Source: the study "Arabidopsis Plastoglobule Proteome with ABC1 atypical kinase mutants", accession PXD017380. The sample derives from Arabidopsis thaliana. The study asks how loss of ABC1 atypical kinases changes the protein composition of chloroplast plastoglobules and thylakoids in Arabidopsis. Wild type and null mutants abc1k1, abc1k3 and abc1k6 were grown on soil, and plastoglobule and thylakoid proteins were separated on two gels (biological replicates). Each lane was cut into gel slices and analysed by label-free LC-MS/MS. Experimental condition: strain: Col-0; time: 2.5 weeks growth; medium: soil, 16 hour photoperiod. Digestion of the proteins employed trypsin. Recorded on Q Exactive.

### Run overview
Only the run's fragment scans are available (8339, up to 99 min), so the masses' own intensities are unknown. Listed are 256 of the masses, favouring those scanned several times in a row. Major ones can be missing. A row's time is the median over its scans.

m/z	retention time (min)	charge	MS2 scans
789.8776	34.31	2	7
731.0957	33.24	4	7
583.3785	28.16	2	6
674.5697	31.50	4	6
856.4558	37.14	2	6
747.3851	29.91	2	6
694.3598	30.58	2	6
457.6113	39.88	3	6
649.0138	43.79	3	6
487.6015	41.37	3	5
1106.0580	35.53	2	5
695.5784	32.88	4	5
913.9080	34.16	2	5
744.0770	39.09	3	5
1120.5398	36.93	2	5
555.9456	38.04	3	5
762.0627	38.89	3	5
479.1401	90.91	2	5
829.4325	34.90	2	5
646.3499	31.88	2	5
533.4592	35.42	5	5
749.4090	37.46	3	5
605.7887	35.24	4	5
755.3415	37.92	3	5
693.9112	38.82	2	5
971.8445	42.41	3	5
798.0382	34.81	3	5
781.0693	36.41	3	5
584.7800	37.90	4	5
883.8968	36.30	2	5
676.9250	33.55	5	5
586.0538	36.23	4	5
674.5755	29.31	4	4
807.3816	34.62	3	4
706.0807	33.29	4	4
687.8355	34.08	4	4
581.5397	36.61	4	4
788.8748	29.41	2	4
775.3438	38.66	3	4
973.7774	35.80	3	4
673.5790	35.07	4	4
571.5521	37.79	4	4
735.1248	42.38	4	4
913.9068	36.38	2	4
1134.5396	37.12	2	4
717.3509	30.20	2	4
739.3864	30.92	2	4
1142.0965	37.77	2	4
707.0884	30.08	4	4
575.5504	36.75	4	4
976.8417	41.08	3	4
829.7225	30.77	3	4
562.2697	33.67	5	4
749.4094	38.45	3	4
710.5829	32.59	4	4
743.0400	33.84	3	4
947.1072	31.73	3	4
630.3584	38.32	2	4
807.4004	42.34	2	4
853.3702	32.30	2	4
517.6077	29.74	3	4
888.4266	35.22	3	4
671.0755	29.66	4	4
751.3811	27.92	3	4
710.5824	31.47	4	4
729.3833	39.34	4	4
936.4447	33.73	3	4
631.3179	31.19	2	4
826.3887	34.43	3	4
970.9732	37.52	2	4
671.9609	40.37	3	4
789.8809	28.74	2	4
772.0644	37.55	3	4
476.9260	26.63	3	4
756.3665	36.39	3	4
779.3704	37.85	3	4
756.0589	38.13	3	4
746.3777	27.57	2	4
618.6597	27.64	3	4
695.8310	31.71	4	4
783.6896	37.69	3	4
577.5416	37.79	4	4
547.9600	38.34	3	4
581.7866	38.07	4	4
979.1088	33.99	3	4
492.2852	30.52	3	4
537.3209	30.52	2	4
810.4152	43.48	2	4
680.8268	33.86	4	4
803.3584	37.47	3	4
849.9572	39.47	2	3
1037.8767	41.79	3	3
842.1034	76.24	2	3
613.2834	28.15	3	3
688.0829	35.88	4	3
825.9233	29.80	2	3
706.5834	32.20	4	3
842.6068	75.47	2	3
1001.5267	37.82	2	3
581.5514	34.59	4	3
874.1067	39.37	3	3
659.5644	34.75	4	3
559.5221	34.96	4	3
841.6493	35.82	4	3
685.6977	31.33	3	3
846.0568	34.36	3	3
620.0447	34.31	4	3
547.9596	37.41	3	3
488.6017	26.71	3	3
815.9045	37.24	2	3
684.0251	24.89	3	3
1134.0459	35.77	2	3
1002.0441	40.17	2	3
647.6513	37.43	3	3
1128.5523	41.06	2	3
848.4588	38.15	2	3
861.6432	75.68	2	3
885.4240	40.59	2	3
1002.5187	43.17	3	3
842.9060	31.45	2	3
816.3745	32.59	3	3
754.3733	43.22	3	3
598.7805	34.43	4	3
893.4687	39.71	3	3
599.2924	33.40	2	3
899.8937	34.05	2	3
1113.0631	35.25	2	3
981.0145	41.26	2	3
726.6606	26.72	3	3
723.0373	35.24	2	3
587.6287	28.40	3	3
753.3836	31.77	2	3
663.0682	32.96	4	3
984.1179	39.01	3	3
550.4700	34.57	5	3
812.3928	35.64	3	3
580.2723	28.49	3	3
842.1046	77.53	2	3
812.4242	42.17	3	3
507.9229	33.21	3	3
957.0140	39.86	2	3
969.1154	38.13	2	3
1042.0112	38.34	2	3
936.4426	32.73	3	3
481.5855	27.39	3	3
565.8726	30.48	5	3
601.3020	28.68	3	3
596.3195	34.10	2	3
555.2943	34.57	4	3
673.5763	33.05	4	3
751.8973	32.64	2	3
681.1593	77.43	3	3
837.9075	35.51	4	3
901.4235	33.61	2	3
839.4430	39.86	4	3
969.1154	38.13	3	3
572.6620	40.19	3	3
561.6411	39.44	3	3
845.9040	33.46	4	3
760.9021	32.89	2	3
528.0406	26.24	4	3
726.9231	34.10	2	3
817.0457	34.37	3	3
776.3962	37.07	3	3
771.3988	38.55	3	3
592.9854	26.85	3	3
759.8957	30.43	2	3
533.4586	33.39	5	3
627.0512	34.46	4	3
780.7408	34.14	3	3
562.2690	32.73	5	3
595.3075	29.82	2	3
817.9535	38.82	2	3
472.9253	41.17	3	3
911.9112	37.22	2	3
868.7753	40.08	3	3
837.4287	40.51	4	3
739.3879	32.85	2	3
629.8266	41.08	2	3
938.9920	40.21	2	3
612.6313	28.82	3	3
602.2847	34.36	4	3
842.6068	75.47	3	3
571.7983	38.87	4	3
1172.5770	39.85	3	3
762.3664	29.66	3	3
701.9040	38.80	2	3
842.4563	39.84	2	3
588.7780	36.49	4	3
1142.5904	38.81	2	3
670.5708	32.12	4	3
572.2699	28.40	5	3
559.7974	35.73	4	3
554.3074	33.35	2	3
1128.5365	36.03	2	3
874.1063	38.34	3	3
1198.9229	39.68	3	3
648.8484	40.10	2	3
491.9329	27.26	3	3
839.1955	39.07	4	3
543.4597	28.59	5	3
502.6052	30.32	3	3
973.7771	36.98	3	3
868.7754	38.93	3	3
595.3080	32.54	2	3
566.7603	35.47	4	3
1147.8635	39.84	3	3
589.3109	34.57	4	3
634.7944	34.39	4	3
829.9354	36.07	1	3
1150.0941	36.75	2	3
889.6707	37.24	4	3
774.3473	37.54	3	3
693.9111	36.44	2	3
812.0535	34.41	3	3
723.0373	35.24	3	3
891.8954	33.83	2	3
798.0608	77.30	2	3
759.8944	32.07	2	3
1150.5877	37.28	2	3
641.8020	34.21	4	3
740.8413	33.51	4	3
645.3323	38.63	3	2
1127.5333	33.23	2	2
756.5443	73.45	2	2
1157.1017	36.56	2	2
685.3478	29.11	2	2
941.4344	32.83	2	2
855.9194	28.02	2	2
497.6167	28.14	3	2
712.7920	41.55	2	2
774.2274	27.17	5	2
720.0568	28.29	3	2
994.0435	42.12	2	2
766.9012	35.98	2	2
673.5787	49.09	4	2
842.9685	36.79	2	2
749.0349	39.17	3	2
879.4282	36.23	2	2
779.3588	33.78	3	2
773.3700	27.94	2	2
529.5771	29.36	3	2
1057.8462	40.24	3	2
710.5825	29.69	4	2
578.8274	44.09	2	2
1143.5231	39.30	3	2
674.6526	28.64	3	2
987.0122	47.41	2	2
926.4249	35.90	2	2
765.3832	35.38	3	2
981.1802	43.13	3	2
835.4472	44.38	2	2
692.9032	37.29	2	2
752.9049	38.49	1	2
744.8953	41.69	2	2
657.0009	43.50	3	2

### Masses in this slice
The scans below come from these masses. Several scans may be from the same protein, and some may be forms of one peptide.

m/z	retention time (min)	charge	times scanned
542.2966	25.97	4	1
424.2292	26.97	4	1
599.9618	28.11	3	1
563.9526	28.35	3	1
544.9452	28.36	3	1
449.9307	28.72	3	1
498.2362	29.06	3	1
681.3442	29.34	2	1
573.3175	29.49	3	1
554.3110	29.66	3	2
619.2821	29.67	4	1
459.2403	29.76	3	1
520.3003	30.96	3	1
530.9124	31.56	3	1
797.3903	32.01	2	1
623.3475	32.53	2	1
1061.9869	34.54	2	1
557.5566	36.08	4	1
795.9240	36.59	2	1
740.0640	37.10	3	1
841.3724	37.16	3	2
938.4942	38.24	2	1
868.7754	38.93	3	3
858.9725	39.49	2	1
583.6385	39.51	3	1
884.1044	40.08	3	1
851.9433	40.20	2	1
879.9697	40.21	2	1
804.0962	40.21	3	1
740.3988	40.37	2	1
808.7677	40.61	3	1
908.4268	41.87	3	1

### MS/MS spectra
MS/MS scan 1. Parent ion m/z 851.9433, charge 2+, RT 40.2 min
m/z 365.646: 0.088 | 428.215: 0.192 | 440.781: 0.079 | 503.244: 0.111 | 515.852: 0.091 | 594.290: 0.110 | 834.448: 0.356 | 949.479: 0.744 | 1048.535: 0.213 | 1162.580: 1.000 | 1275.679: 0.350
Labelled peaks:
m/z 428.215: b4
m/z 834.448: y7
m/z 949.479: y8
m/z 1048.535: y9
m/z 1162.580: y10
m/z 1275.679: y11
Peptide: IADQLNVDAFLEQAR
Confidence in the match: 0.90

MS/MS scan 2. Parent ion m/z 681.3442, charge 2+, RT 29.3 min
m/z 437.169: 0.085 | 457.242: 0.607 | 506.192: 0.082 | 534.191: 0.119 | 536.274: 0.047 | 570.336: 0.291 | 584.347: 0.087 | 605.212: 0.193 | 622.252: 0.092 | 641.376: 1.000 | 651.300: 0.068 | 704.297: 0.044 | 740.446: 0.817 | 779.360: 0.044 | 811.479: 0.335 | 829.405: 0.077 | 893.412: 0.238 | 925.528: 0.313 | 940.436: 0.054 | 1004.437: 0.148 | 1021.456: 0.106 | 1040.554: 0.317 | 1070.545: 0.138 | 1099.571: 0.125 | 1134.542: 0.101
Labelled peaks:
m/z 437.169: b4
m/z 534.191: b5-NH3
m/z 570.336: y6
m/z 622.252: b6
m/z 641.376: y7
m/z 704.297: b7-NH3
m/z 740.446: y8
m/z 811.479: y9
m/z 925.528: y10
m/z 1040.554: y11
Peptide: TGYDNAVALPAGGR
Confidence in the match: 0.90

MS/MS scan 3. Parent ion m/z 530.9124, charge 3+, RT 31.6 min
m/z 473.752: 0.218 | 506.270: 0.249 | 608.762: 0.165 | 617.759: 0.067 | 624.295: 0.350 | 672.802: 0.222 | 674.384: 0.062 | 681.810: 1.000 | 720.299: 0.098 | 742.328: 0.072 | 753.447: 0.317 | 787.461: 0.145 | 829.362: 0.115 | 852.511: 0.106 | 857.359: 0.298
Labelled peaks:
m/z 473.752: y7^2
m/z 506.270: y4
m/z 624.295: y10^2
m/z 672.802: y11-H2O^2
m/z 681.810: y11^2
Peptide: DLDADDFRHPFDK
Confidence in the match: 0.90

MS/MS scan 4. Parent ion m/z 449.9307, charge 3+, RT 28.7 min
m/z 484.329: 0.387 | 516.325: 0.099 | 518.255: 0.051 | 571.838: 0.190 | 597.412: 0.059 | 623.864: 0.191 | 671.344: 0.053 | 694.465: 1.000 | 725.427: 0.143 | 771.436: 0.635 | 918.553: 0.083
Labelled peaks:
m/z 484.329: y4
m/z 516.325: y9^2
m/z 571.838: y10-NH3^2
m/z 597.412: y5
m/z 623.864: y11^2
m/z 694.465: y6
m/z 918.553: y8
Peptide: TSQLSHPLPVLR
Confidence in the match: 0.99

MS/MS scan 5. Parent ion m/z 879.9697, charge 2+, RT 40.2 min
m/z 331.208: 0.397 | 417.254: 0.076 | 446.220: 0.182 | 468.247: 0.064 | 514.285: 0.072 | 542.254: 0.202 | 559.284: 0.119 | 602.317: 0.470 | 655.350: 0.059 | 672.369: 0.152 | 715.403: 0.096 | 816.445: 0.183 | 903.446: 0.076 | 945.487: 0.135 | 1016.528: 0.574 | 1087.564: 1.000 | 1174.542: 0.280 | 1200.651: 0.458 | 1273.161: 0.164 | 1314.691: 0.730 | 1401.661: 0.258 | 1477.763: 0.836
Labelled peaks:
m/z 446.220: y4
m/z 542.254: b5-NH3
m/z 559.284: b5
m/z 602.317: y6
m/z 655.350: b6-NH3
m/z 672.369: b6
m/z 715.403: y7
m/z 816.445: y8
m/z 945.487: y9
m/z 1016.528: y10
m/z 1087.564: y11
m/z 1200.651: y12
m/z 1314.691: y13
m/z 1477.763: y14
Peptide: PAIYNLAAETLGVDPSK
Confidence in the match: 0.98

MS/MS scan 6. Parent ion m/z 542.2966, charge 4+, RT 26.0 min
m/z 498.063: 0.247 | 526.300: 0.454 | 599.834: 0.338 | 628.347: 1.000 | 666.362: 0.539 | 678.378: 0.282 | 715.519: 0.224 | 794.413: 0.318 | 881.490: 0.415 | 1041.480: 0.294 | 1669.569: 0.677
Labelled peaks:
m/z 526.300: y9^2
m/z 599.834: y10^2
m/z 628.347: y11^2
m/z 666.362: y5
m/z 794.413: b8-H2O
m/z 881.490: y7
Peptide: EATDKPVAVGFGISKPEH(+57.02)VK
Confidence in the match: 0.30
Alternatives: other (confidence 0.70)

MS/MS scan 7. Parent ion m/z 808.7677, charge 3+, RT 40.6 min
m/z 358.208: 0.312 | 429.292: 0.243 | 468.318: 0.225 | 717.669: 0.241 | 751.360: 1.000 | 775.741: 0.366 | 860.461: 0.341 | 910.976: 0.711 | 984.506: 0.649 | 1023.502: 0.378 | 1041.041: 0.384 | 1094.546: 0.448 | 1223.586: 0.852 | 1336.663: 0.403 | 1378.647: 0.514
Labelled peaks:
m/z 751.360: y7
m/z 775.741: y21^3
m/z 860.461: y16^2
m/z 910.976: y17^2
m/z 984.506: y18^2
m/z 1023.502: y10
m/z 1041.041: y19^2
m/z 1094.546: y11
m/z 1223.586: y12
m/z 1336.663: y13
Peptide: VPFLFTVK(+27.99)QLEASGKPESFSGK
Confidence in the match: 0.30
Alternatives: VPFLFT(+27.99)VKQLEASGKPESFSGK (confidence 0.05); other (confidence 0.65)

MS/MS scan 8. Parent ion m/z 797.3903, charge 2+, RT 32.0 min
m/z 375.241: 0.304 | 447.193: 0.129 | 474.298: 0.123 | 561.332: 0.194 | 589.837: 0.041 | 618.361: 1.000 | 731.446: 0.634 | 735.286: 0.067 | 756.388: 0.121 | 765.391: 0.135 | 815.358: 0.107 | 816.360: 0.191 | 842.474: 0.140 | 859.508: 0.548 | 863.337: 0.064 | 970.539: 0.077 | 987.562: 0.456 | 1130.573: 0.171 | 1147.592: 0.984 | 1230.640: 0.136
Labelled peaks:
m/z 375.241: y3
m/z 447.193: b4
m/z 474.298: y4
m/z 561.332: y5
m/z 618.361: y6
m/z 731.446: y7
m/z 735.286: b6
m/z 765.391: parent-CH4SO^2
m/z 842.474: y8-NH3
m/z 859.508: y8
m/z 863.337: b7
m/z 970.539: y9-NH3
m/z 987.562: y9
m/z 1130.573: y10-NH3
m/z 1147.592: y10
Peptide: LGEM(+15.99)C(+57.02)QQLGSVLSR
Confidence in the match: 0.99

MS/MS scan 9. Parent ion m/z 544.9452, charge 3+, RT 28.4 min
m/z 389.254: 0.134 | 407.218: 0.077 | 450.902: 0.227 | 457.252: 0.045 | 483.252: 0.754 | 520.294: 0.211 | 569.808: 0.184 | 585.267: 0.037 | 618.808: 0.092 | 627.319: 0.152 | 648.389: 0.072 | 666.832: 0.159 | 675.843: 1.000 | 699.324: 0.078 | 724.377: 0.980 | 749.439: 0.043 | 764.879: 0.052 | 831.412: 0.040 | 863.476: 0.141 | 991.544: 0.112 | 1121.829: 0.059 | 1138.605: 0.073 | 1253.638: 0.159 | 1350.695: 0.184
Labelled peaks:
m/z 450.902: y11^3
m/z 483.252: y12^3
m/z 520.294: y4
m/z 569.808: y9^2
m/z 585.267: int(PPDFQ)
m/z 618.808: y10-NH3^2
m/z 627.319: y10^2
m/z 648.389: y5
m/z 666.832: y11-H2O^2
m/z 675.843: y11^2
m/z 724.377: y12^2
m/z 749.439: y6
m/z 863.476: y7
m/z 991.544: y8
m/z 1138.605: y9
m/z 1253.638: y10
m/z 1350.695: y11
Peptide: NAPPDFQNTKLMTR
Confidence in the match: 0.99

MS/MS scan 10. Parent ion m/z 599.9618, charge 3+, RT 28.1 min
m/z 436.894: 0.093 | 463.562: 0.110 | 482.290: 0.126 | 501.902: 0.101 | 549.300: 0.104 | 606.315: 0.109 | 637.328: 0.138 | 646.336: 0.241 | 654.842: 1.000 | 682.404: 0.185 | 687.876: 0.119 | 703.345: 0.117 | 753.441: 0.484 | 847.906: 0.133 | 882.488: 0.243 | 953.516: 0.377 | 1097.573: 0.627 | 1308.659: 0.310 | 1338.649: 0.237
Labelled peaks:
m/z 482.290: y3
m/z 549.300: y10^2
m/z 606.315: y11^2
m/z 646.336: y12-NH3^2
m/z 654.842: y12^2
m/z 682.404: y5
m/z 703.345: y13-NH3^2
m/z 753.441: y6
m/z 882.488: y7
m/z 953.516: y8
m/z 1097.573: y10
m/z 1308.659: y12
Peptide: NFNNPNGSAEASLH(+57.02)IR
Confidence in the match: 0.70
Alternatives: other (confidence 0.30)

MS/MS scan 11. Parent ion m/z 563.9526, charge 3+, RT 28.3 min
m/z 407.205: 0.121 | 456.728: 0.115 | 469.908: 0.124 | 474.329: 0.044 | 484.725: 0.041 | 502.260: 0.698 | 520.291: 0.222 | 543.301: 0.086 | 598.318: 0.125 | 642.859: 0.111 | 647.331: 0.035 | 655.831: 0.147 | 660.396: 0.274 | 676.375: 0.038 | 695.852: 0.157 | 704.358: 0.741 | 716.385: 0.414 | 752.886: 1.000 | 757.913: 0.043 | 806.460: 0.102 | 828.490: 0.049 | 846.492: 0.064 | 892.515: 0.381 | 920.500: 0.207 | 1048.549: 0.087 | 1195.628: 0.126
Relative to scan 9, the neutral mass is about 57.02 Da heavier. Shared peaks include that scan's y4. Moved by the same mass, divided by the ion's charge: that scan's y6 to 806.460, y7 to 920.500, y8 to 1048.549, y9 to 1195.628, y9^2 to 598.318.
Labelled peaks:
m/z 407.205: y3
m/z 469.908: y11^3
m/z 502.260: y12^3
m/z 520.291: y4
m/z 598.318: y9^2
m/z 655.831: y10^2
m/z 704.358: y11^2
m/z 752.886: y12^2
m/z 806.460: y6
m/z 920.500: y7
m/z 1048.549: y8
m/z 1195.628: y9
Peptide: NAPPDFQNTK(+57.02)LMTR
Confidence in the match: 0.75
Alternatives: other (confidence 0.25)

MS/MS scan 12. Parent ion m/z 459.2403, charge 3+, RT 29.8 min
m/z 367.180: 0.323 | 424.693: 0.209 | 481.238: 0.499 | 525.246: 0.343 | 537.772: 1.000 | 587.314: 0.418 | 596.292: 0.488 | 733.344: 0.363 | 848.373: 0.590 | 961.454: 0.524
Labelled peaks:
m/z 367.180: y6^2
m/z 424.693: y7^2
m/z 481.238: y8^2
m/z 525.246: y4
m/z 537.772: y9^2
m/z 587.314: y10^2
m/z 596.292: y5
m/z 733.344: y6
m/z 848.373: y7
m/z 961.454: y8
Peptide: TTVLLDHAGFC(+71.04)K
Confidence in the match: 0.70
Alternatives: other (confidence 0.30)

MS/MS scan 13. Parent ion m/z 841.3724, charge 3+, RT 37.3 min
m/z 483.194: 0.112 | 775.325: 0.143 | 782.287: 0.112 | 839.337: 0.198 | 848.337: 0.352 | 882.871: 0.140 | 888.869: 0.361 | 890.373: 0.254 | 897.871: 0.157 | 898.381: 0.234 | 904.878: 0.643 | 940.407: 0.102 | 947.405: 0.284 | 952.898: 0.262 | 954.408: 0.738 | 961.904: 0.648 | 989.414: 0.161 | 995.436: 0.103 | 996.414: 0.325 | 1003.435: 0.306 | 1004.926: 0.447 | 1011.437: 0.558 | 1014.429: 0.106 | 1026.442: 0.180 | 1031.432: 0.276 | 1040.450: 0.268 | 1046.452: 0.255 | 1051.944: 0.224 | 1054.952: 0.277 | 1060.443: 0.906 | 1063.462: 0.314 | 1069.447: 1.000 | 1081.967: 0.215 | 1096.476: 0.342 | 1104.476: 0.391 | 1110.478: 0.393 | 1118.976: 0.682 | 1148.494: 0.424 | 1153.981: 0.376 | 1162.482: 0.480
Labelled peaks: none
Peptide: no confident match

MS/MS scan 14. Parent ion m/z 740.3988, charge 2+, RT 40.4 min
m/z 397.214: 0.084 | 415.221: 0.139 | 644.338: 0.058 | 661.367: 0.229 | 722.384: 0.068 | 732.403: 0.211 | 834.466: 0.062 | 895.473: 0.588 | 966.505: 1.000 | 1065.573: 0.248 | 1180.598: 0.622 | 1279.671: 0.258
Labelled peaks:
m/z 415.221: b4
m/z 644.338: y5-NH3
m/z 661.367: y5
m/z 732.403: y6
m/z 895.473: y7
m/z 966.505: y8
m/z 1065.573: y9
m/z 1180.598: y10
m/z 1279.671: y11
Peptide: SLVDVAYAPFIER
Confidence in the match: 0.99

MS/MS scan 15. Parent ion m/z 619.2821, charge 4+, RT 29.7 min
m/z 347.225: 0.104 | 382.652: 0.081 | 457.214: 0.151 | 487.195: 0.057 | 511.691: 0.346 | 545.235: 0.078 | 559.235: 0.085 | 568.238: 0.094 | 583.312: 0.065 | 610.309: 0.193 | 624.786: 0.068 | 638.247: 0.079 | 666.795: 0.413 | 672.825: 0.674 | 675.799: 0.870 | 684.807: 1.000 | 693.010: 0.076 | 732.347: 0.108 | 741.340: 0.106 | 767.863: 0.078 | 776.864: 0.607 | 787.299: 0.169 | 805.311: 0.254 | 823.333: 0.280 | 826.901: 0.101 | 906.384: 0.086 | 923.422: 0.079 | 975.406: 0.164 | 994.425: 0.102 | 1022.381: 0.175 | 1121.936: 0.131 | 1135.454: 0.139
Labelled peaks:
m/z 347.225: y3
m/z 638.247: b7
m/z 675.799: y13-H2O^2
m/z 684.807: y13^2
m/z 732.347: y14-H2O^2
m/z 741.340: y14^2
m/z 767.863: y15-H2O^2
m/z 776.864: y15^2
m/z 805.311: b9-H2O
m/z 823.333: b9
m/z 923.422: b20^2
m/z 975.406: b11-H2O
Peptide: GGSTGYDNAVALPAGGRGDEEELSK, carrying an aluminium ion in place of three protons (+23.958 Da) at an undetermined site
Confidence in the match: 0.40
Alternatives: other (confidence 0.60)

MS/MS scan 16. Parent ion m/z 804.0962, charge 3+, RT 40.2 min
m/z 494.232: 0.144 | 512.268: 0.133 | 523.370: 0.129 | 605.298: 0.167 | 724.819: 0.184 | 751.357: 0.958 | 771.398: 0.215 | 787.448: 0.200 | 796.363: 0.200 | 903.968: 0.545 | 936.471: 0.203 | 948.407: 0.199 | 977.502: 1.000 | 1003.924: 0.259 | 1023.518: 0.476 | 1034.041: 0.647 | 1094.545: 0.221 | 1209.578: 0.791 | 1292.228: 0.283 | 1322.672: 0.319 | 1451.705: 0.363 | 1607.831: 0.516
Labelled peaks:
m/z 512.268: y10^2
m/z 605.298: y12^2
m/z 751.357: y7
m/z 903.968: y17^2
m/z 936.471: y9
m/z 977.502: y18^2
m/z 1023.518: y10
m/z 1034.041: y19^2
m/z 1094.545: y11
m/z 1209.578: y12
m/z 1322.672: y13
Peptide: VPFLFTVK(+27.99)QLDASGKPDSFTGK
Confidence in the match: 0.25
Alternatives: VPFLFT(+27.99)VKQLDASGKPDSFTGK (confidence 0.15); other (confidence 0.60)

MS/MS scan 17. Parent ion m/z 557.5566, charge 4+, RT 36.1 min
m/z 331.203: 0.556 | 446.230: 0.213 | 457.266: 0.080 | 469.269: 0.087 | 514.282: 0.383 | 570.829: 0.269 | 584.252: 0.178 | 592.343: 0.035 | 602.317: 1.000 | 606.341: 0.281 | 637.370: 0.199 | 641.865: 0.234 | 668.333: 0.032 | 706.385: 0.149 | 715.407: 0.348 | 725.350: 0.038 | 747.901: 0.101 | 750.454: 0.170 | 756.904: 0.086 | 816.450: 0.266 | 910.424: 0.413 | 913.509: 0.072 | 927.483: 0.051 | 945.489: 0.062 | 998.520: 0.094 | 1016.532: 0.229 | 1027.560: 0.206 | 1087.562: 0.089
Compared with scan 5, the neutral mass is about 468.27 Da heavier. Recurring here: scan 5's y4, y6, y7, y8, y9, y10 and y11. Moved by the same mass: scan 5's b5 to 1027.560 (b9 here).
Labelled peaks:
m/z 331.203: y3
m/z 446.230: y4
m/z 457.266: b8^2
m/z 469.269: b4
m/z 514.282: b9^2
m/z 570.829: b10^2
m/z 602.317: y6
m/z 606.341: b11^2
m/z 637.370: b6
m/z 641.865: b12^2
m/z 706.385: b13^2
m/z 715.407: y7
m/z 747.901: b14-H2O^2
m/z 750.454: b7
m/z 756.904: b14^2
m/z 816.450: y8
m/z 913.509: b8
m/z 927.483: y9-H2O
m/z 945.489: y9
m/z 998.520: y10-H2O
m/z 1016.532: y10
m/z 1027.560: b9
m/z 1087.562: y11
Peptide: KKPDPAIYNLAAETLGVDPSK
Confidence in the match: 0.99

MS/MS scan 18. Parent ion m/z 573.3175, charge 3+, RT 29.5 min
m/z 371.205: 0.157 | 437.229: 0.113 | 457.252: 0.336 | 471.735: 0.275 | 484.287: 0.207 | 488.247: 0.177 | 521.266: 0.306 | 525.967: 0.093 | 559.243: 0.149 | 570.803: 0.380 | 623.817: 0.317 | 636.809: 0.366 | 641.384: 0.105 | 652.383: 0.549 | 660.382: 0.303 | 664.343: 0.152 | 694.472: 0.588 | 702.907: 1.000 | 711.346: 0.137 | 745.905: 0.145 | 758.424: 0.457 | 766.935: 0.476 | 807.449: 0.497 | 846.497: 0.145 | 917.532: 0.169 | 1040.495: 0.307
Labelled peaks:
m/z 652.383: y11^2
m/z 694.472: y6
m/z 702.907: y12^2
m/z 758.424: y13-NH3^2
m/z 766.935: y13^2
Peptide: NAQTSQLSH(+57.02)PLPVLR
Confidence in the match: 0.35
Alternatives: other (confidence 0.65)

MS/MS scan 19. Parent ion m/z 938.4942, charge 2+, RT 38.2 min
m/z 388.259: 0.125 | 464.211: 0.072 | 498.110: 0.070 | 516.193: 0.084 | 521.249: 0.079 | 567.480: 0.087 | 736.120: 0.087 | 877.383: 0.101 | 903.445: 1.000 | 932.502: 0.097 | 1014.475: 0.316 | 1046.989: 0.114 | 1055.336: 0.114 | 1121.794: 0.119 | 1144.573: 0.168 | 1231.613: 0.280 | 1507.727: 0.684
Labelled peaks:
m/z 388.259: y4
m/z 516.193: int(PSDTD)
m/z 903.445: y9
m/z 1014.475: y10-NH3
m/z 1144.573: y11
m/z 1231.613: y12
m/z 1507.727: y14
Peptide: VIGVFESLQPSDTDLGAK
Confidence in the match: 0.90

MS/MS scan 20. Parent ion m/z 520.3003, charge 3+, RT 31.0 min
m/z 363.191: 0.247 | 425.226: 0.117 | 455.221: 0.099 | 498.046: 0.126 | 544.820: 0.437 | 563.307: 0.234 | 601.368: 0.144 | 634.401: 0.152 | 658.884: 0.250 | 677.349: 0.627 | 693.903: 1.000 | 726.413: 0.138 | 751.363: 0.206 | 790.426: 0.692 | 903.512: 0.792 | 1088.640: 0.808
Labelled peaks:
m/z 363.191: y3
m/z 544.820: y9^2
m/z 563.307: y5
m/z 601.368: y10^2
m/z 677.349: y6
m/z 693.903: y12^2
m/z 790.426: y7
m/z 903.512: y8
m/z 1088.640: y9
Peptide: ATANIK(+57.02)LLNSIESK
Confidence in the match: 0.90

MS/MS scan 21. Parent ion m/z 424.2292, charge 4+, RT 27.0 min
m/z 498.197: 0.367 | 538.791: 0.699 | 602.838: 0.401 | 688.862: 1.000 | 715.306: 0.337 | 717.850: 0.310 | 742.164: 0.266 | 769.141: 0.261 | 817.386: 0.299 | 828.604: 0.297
Labelled peaks:
m/z 538.791: y9^2
m/z 602.838: y10^2
m/z 688.862: y12^2
m/z 717.850: b13^2
Peptide: FGLGDKPANK(+57.02)DYALK
Confidence in the match: 0.30
Alternatives: other (confidence 0.70)

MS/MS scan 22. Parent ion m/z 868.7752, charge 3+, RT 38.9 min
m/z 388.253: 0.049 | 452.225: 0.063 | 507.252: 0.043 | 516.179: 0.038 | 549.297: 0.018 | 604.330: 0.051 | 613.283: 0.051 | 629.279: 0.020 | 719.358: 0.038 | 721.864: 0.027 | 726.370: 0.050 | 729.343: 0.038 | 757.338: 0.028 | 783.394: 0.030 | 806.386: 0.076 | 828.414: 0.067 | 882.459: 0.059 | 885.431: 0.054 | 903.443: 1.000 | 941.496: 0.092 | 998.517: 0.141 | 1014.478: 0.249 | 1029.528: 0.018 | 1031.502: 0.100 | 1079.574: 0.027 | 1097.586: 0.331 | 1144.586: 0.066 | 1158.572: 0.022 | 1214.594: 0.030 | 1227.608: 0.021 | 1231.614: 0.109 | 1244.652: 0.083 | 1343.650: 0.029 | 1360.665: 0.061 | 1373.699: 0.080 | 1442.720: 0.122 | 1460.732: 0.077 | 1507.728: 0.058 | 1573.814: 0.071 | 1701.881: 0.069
Compared with scan 19, this peptide measures about 728.33 Da heavier. Shared peaks include that scan's y4, y9, y11, y12 and y14.
Labelled peaks:
m/z 388.253: y4
m/z 452.225: y9^2
m/z 507.252: y10-H2O^2
m/z 549.297: b11^2
m/z 604.330: y6
m/z 613.283: int(PETGEV)
m/z 629.279: int(PSDTDL)
m/z 719.358: y7
m/z 721.864: b14-H2O^2
m/z 729.343: b7
m/z 806.386: y8
m/z 828.414: b8
m/z 885.431: y9-H2O
m/z 903.443: y9
m/z 941.496: b9
m/z 998.517: b10
m/z 1014.478: y10-NH3
m/z 1031.502: y10
m/z 1079.574: b11-H2O
m/z 1097.586: b11
m/z 1144.586: y11
m/z 1214.594: y12-NH3
m/z 1231.614: y12
m/z 1244.652: b12
m/z 1360.665: y13
m/z 1373.699: b13
m/z 1442.720: b14-H2O
m/z 1460.732: b14
m/z 1507.728: y14
m/z 1573.814: b15
m/z 1701.881: b16
Peptide: SKPETGEVIGVFESLQPSDTDLGAK
Confidence in the match: 0.99

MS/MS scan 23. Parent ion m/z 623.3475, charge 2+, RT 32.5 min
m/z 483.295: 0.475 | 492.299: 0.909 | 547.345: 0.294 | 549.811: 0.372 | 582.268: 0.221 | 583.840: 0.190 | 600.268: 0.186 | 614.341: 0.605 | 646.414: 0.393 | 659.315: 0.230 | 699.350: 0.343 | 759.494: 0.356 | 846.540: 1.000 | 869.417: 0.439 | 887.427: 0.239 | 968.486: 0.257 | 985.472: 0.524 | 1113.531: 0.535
Labelled peaks:
m/z 483.295: y9-H2O^2
m/z 492.299: y9^2
m/z 547.345: y5
m/z 549.811: y10^2
m/z 582.268: b5-H2O
m/z 614.341: parent-H2O^2
m/z 646.414: y6
m/z 699.350: b6
m/z 759.494: y7
m/z 869.417: b8-H2O
m/z 887.427: b8
m/z 968.486: b9-H2O
Peptide: FDHSLVTSVLK
Confidence in the match: 0.99

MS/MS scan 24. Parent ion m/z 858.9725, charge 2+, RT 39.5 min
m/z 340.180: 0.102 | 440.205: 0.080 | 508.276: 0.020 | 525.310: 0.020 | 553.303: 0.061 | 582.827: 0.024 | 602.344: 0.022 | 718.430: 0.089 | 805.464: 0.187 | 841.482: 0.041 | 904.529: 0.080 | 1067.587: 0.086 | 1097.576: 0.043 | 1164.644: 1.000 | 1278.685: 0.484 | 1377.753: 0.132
Labelled peaks:
m/z 340.180: b3
m/z 553.303: b5
m/z 582.827: y10^2
m/z 718.430: y6
m/z 805.464: y7
m/z 904.529: y8
m/z 1067.587: y9
m/z 1164.644: y10
m/z 1278.685: y11
m/z 1377.753: y12
Peptide: LPEVNPYVSPSLFVR
Confidence in the match: 0.99

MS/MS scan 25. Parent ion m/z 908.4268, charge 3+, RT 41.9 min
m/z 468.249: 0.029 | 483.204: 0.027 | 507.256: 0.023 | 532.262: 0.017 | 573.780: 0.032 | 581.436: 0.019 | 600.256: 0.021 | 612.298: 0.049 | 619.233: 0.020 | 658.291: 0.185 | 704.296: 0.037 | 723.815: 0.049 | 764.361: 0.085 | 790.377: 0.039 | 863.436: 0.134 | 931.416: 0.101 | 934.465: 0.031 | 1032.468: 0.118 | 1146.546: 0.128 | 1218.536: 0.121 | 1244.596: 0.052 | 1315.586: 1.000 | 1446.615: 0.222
Labelled peaks:
m/z 507.256: y5-H2O
m/z 600.256: b5-NH3
m/z 612.298: y6
m/z 658.291: y13^2
m/z 723.815: y14^2
m/z 764.361: b6
m/z 863.436: b7
m/z 931.416: y9
m/z 934.465: b8
m/z 1032.468: y10
m/z 1146.546: b10-H2O
m/z 1218.536: y12
m/z 1315.586: y13
m/z 1446.615: y14
Peptide: QVEPYFVAETIMPGETGFDSYGASK
Confidence in the match: 0.90

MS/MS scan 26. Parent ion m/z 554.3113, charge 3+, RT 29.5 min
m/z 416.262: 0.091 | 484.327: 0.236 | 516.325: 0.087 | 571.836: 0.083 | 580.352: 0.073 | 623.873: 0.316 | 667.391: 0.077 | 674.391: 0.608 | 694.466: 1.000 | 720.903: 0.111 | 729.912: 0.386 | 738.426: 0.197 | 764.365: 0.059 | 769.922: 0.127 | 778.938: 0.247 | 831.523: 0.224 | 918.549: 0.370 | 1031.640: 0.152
Against scan 4, the neutral mass is about 313.14 Da heavier. Recurring here: that scan's y4, y6, y8, y9^2 and y11^2.
Labelled peaks:
m/z 416.262: y7^2
m/z 484.327: y4
m/z 516.325: y9^2
m/z 571.836: y10-NH3^2
m/z 580.352: y10^2
m/z 623.873: y11^2
m/z 674.391: y12^2
m/z 694.466: y6
m/z 729.912: y13-NH3^2
m/z 738.426: y13^2
m/z 831.523: y7
m/z 918.549: y8
m/z 1031.640: y9
Peptide: NAQTSQLSHPLPVLR
Confidence in the match: 0.99

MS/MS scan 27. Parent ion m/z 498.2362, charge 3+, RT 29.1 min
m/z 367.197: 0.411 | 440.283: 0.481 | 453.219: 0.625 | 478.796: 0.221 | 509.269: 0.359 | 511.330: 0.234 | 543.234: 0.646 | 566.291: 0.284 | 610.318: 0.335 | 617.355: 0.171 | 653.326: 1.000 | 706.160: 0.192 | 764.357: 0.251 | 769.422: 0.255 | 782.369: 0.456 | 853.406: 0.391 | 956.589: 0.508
Labelled peaks:
m/z 566.291: y4
m/z 653.326: y5
m/z 764.357: y6-H2O
m/z 782.369: y6
m/z 853.406: y7
Peptide: VQEEGPAESLDYR
Confidence in the match: 0.90

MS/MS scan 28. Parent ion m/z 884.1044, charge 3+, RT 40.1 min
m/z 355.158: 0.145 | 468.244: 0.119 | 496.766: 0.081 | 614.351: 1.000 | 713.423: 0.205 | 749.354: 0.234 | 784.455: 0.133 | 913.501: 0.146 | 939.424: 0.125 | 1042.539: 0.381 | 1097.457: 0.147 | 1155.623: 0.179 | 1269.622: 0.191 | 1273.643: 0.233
Labelled peaks:
m/z 355.158: int(PEQ)
m/z 468.244: int(PEQL)
m/z 614.351: y5
m/z 713.423: y6
m/z 784.455: y7
m/z 913.501: y8
m/z 1042.539: y9
m/z 1155.623: y10
Peptide: EEYVEGM(+15.99)LETPTVIEEAVPEQLK at M+1
Confidence in the match: 0.80
Alternatives: EEYVEGMLETP(+15.99)TVIEEAVPEQLK at M+1 (confidence 0.10)

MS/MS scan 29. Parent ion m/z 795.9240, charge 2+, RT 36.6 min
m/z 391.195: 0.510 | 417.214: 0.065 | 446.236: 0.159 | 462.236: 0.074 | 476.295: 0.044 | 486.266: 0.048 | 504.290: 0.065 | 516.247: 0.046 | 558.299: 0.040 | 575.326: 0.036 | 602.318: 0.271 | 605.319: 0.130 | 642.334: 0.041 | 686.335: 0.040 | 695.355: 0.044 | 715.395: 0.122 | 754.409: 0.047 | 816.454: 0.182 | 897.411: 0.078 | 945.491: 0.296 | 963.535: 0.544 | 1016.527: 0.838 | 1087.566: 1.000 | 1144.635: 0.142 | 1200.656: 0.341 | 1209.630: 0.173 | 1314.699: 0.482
Relative to scan 5, the neutral mass is about 168.09 Da lighter. Shared peaks include scan 5's y6, y7, y8, y9, y10, y11, y12 and y13. Shifted by that mass: that scan's b5 to 391.195 (b3 here), b6 to 504.290 (b4 here).
Labelled peaks:
m/z 391.195: b3
m/z 462.236: int(YNLA)
m/z 486.266: b4-H2O
m/z 504.290: b4
m/z 558.299: b5-NH3
m/z 575.326: b5
m/z 602.318: y6
m/z 715.395: y7
m/z 816.454: y8
m/z 945.491: y9
m/z 1016.527: y10
m/z 1087.566: y11
m/z 1200.656: y12
m/z 1314.699: y13
Peptide: IYNLAAETLGVDPSK
Confidence in the match: 0.99

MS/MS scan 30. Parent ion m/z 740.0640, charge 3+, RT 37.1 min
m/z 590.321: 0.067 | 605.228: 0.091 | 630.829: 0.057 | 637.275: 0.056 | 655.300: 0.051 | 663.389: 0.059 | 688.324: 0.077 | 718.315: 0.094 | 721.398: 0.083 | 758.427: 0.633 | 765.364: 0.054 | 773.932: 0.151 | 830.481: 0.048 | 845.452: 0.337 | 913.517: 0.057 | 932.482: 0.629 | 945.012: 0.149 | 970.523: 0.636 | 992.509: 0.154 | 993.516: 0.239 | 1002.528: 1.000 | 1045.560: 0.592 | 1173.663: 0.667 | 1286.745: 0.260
Labelled peaks:
m/z 590.321: y5
m/z 655.300: b6-NH3
m/z 758.427: y7
m/z 773.932: y14^2
m/z 830.481: y15^2
m/z 845.452: y8
m/z 932.482: y9
m/z 945.012: y17^2
m/z 970.523: y18-CH4SO^2
m/z 993.516: y18-H2O^2
m/z 1002.528: y18^2
m/z 1045.560: y10
m/z 1173.663: y11
m/z 1286.745: y12
Peptide: TLDNDIM(+15.99)LIKLSSPATLNSR
Confidence in the match: 0.99

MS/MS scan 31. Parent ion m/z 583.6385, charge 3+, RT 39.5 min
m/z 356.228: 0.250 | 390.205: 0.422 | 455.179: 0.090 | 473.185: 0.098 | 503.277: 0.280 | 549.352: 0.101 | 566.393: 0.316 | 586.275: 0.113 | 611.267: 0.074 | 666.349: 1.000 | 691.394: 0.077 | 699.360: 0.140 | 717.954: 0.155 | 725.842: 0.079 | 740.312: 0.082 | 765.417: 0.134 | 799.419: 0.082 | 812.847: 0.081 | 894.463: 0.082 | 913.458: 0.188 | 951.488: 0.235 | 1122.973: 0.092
Labelled peaks:
m/z 390.205: y3
m/z 666.349: y5
m/z 699.360: b6
m/z 765.417: y6
m/z 913.458: b8
m/z 951.488: y8
Peptide: LLELDDVDAVYIDQK
Confidence in the match: 0.99

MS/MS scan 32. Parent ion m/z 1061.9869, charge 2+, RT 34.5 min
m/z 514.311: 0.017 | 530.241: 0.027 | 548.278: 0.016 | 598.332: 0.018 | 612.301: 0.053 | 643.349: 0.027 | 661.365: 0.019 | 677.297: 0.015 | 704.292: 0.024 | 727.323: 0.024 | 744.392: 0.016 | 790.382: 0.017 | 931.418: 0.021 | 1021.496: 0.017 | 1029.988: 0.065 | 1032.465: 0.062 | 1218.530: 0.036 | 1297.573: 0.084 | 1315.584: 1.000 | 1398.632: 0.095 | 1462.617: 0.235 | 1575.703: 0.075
Relative to scan 25, the neutral mass is about 600.30 Da lighter. The peaks in common include that scan's y6, y9, y10, y12 and y13.
Labelled peaks:
m/z 548.278: b5
m/z 612.301: y6
m/z 643.349: b6-H2O
m/z 727.323: y7
m/z 744.392: b7-CH4SO
m/z 790.382: b7-H2O
m/z 931.418: y9
m/z 1029.988: parent-CH4SO^2
m/z 1032.465: y10
m/z 1218.530: y12
m/z 1297.573: y13-H2O
m/z 1315.584: y13
m/z 1462.617: y14
m/z 1575.703: y15
Peptide: FVAETIM(+15.99)PGETGFDSYGASK
Confidence in the match: 0.90

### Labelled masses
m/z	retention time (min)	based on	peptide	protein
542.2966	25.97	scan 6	EATDKPVAVGFGISKPEH(+57.02)VK (only a guess)	TSA1, if the peptide is right
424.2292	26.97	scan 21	FGLGDKPANK(+57.02)DYALK (only a guess)	PPA6, if the peptide is right
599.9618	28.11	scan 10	NFNNPNGSAEASLH(+57.02)IR (uncertain)	RCCR, if the peptide is right
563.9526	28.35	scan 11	NAPPDFQNTK(+57.02)LMTR (uncertain)	PSBO2, if the peptide is right
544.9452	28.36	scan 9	NAPPDFQNTKLMTR	PSBO2
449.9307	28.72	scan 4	TSQLSHPLPVLR	PGM48
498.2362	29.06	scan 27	VQEEGPAESLDYR	PPA6
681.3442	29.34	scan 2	TGYDNAVALPAGGR	PSBO1 (or a close relative)
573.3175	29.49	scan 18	NAQTSQLSH(+57.02)PLPVLR (only a guess)	PGM48, if the peptide is right
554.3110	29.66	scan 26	NAQTSQLSHPLPVLR	PGM48
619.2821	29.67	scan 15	GGSTGYDNAVALPAGGRGDEEELSK plus an aluminium ion in place of three protons (+23.958 Da), site not determined (only a guess)	PSBO2, if the peptide is right
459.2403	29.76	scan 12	TTVLLDHAGFC(+71.04)K (uncertain)	Catalytic/ hydrolase (Q682E0), if the peptide is right
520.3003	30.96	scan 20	ATANIK(+57.02)LLNSIESK	PAP13
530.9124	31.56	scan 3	DLDADDFRHPFDK	PGM48
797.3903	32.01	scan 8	LGEM(+15.99)C(+57.02)QQLGSVLSR	GC1
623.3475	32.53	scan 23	FDHSLVTSVLK	Catalytic/ hydrolase (Q682E0)
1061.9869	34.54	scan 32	FVAETIM(+15.99)PGETGFDSYGASK	At3g10130
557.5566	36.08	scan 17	KKPDPAIYNLAAETLGVDPSK	CBBY
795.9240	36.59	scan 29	IYNLAAETLGVDPSK	CBBY
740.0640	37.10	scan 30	TLDNDIM(+15.99)LIKLSSPATLNSR	Trypsin (P00761) of Sus scrofa, a contaminant
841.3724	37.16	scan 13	no label	-
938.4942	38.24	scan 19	VIGVFESLQPSDTDLGAK	PSBO1 (or a close relative)
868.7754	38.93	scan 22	SKPETGEVIGVFESLQPSDTDLGAK	PSBO1 (or a close relative)
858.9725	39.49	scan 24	LPEVNPYVSPSLFVR	RCCR
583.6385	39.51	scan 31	LLELDDVDAVYIDQK	At2g25830
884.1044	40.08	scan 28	EEYVEGM(+15.99)LETPTVIEEAVPEQLK at M+1 (site uncertain)	PAP13
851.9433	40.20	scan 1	IADQLNVDAFLEQAR	PGM48
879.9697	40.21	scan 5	PAIYNLAAETLGVDPSK	CBBY
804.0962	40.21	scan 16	VPFLFTVK(+27.99)QLDASGKPDSFTGK (only a guess)	PSBO1, if the peptide is right
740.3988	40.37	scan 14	SLVDVAYAPFIER	GSTL2
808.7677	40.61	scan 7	VPFLFTVK(+27.99)QLEASGKPESFSGK (only a guess)	PSBO2, if the peptide is right
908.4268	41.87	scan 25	QVEPYFVAETIMPGETGFDSYGASK	At3g10130

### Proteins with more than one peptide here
- Scans 1, 3, 4 and 26: 4 peptides of Plastoglobule-localized metallopeptidase 48, chloroplastic (PGM48, Q9LSC4). These scans cover residues 71-83, 271-285 and 301-315 of its 344 residues. Scan 18 may belong here too.
- Scans 2, 19 and 22: 3 peptides of Oxygen-evolving enhancer protein 1-1, chloroplastic (PSBO1, P23321). These scans cover residues 251-264 and 292-316 of its 332 residues. Each could also come from a close relative. Scan 16 may belong here too.
- Scans 5, 17 and 29: 3 peptides of CBBY-like protein (CBBY, Q94K71). These scans cover residues 232-252 of its 319 residues.
- Scans 20 and 28: 2 peptides of Probable plastid-lipid-associated protein 13, chloroplastic (PAP13, Q8S9M1). These scans cover residues 170-183 and 200-222 of its 299 residues.
- Scans 25 and 32: 2 peptides of Heme-binding-like protein At3g10130, chloroplastic (At3g10130, Q9SR77). These scans cover residues 132-156 of its 309 residues.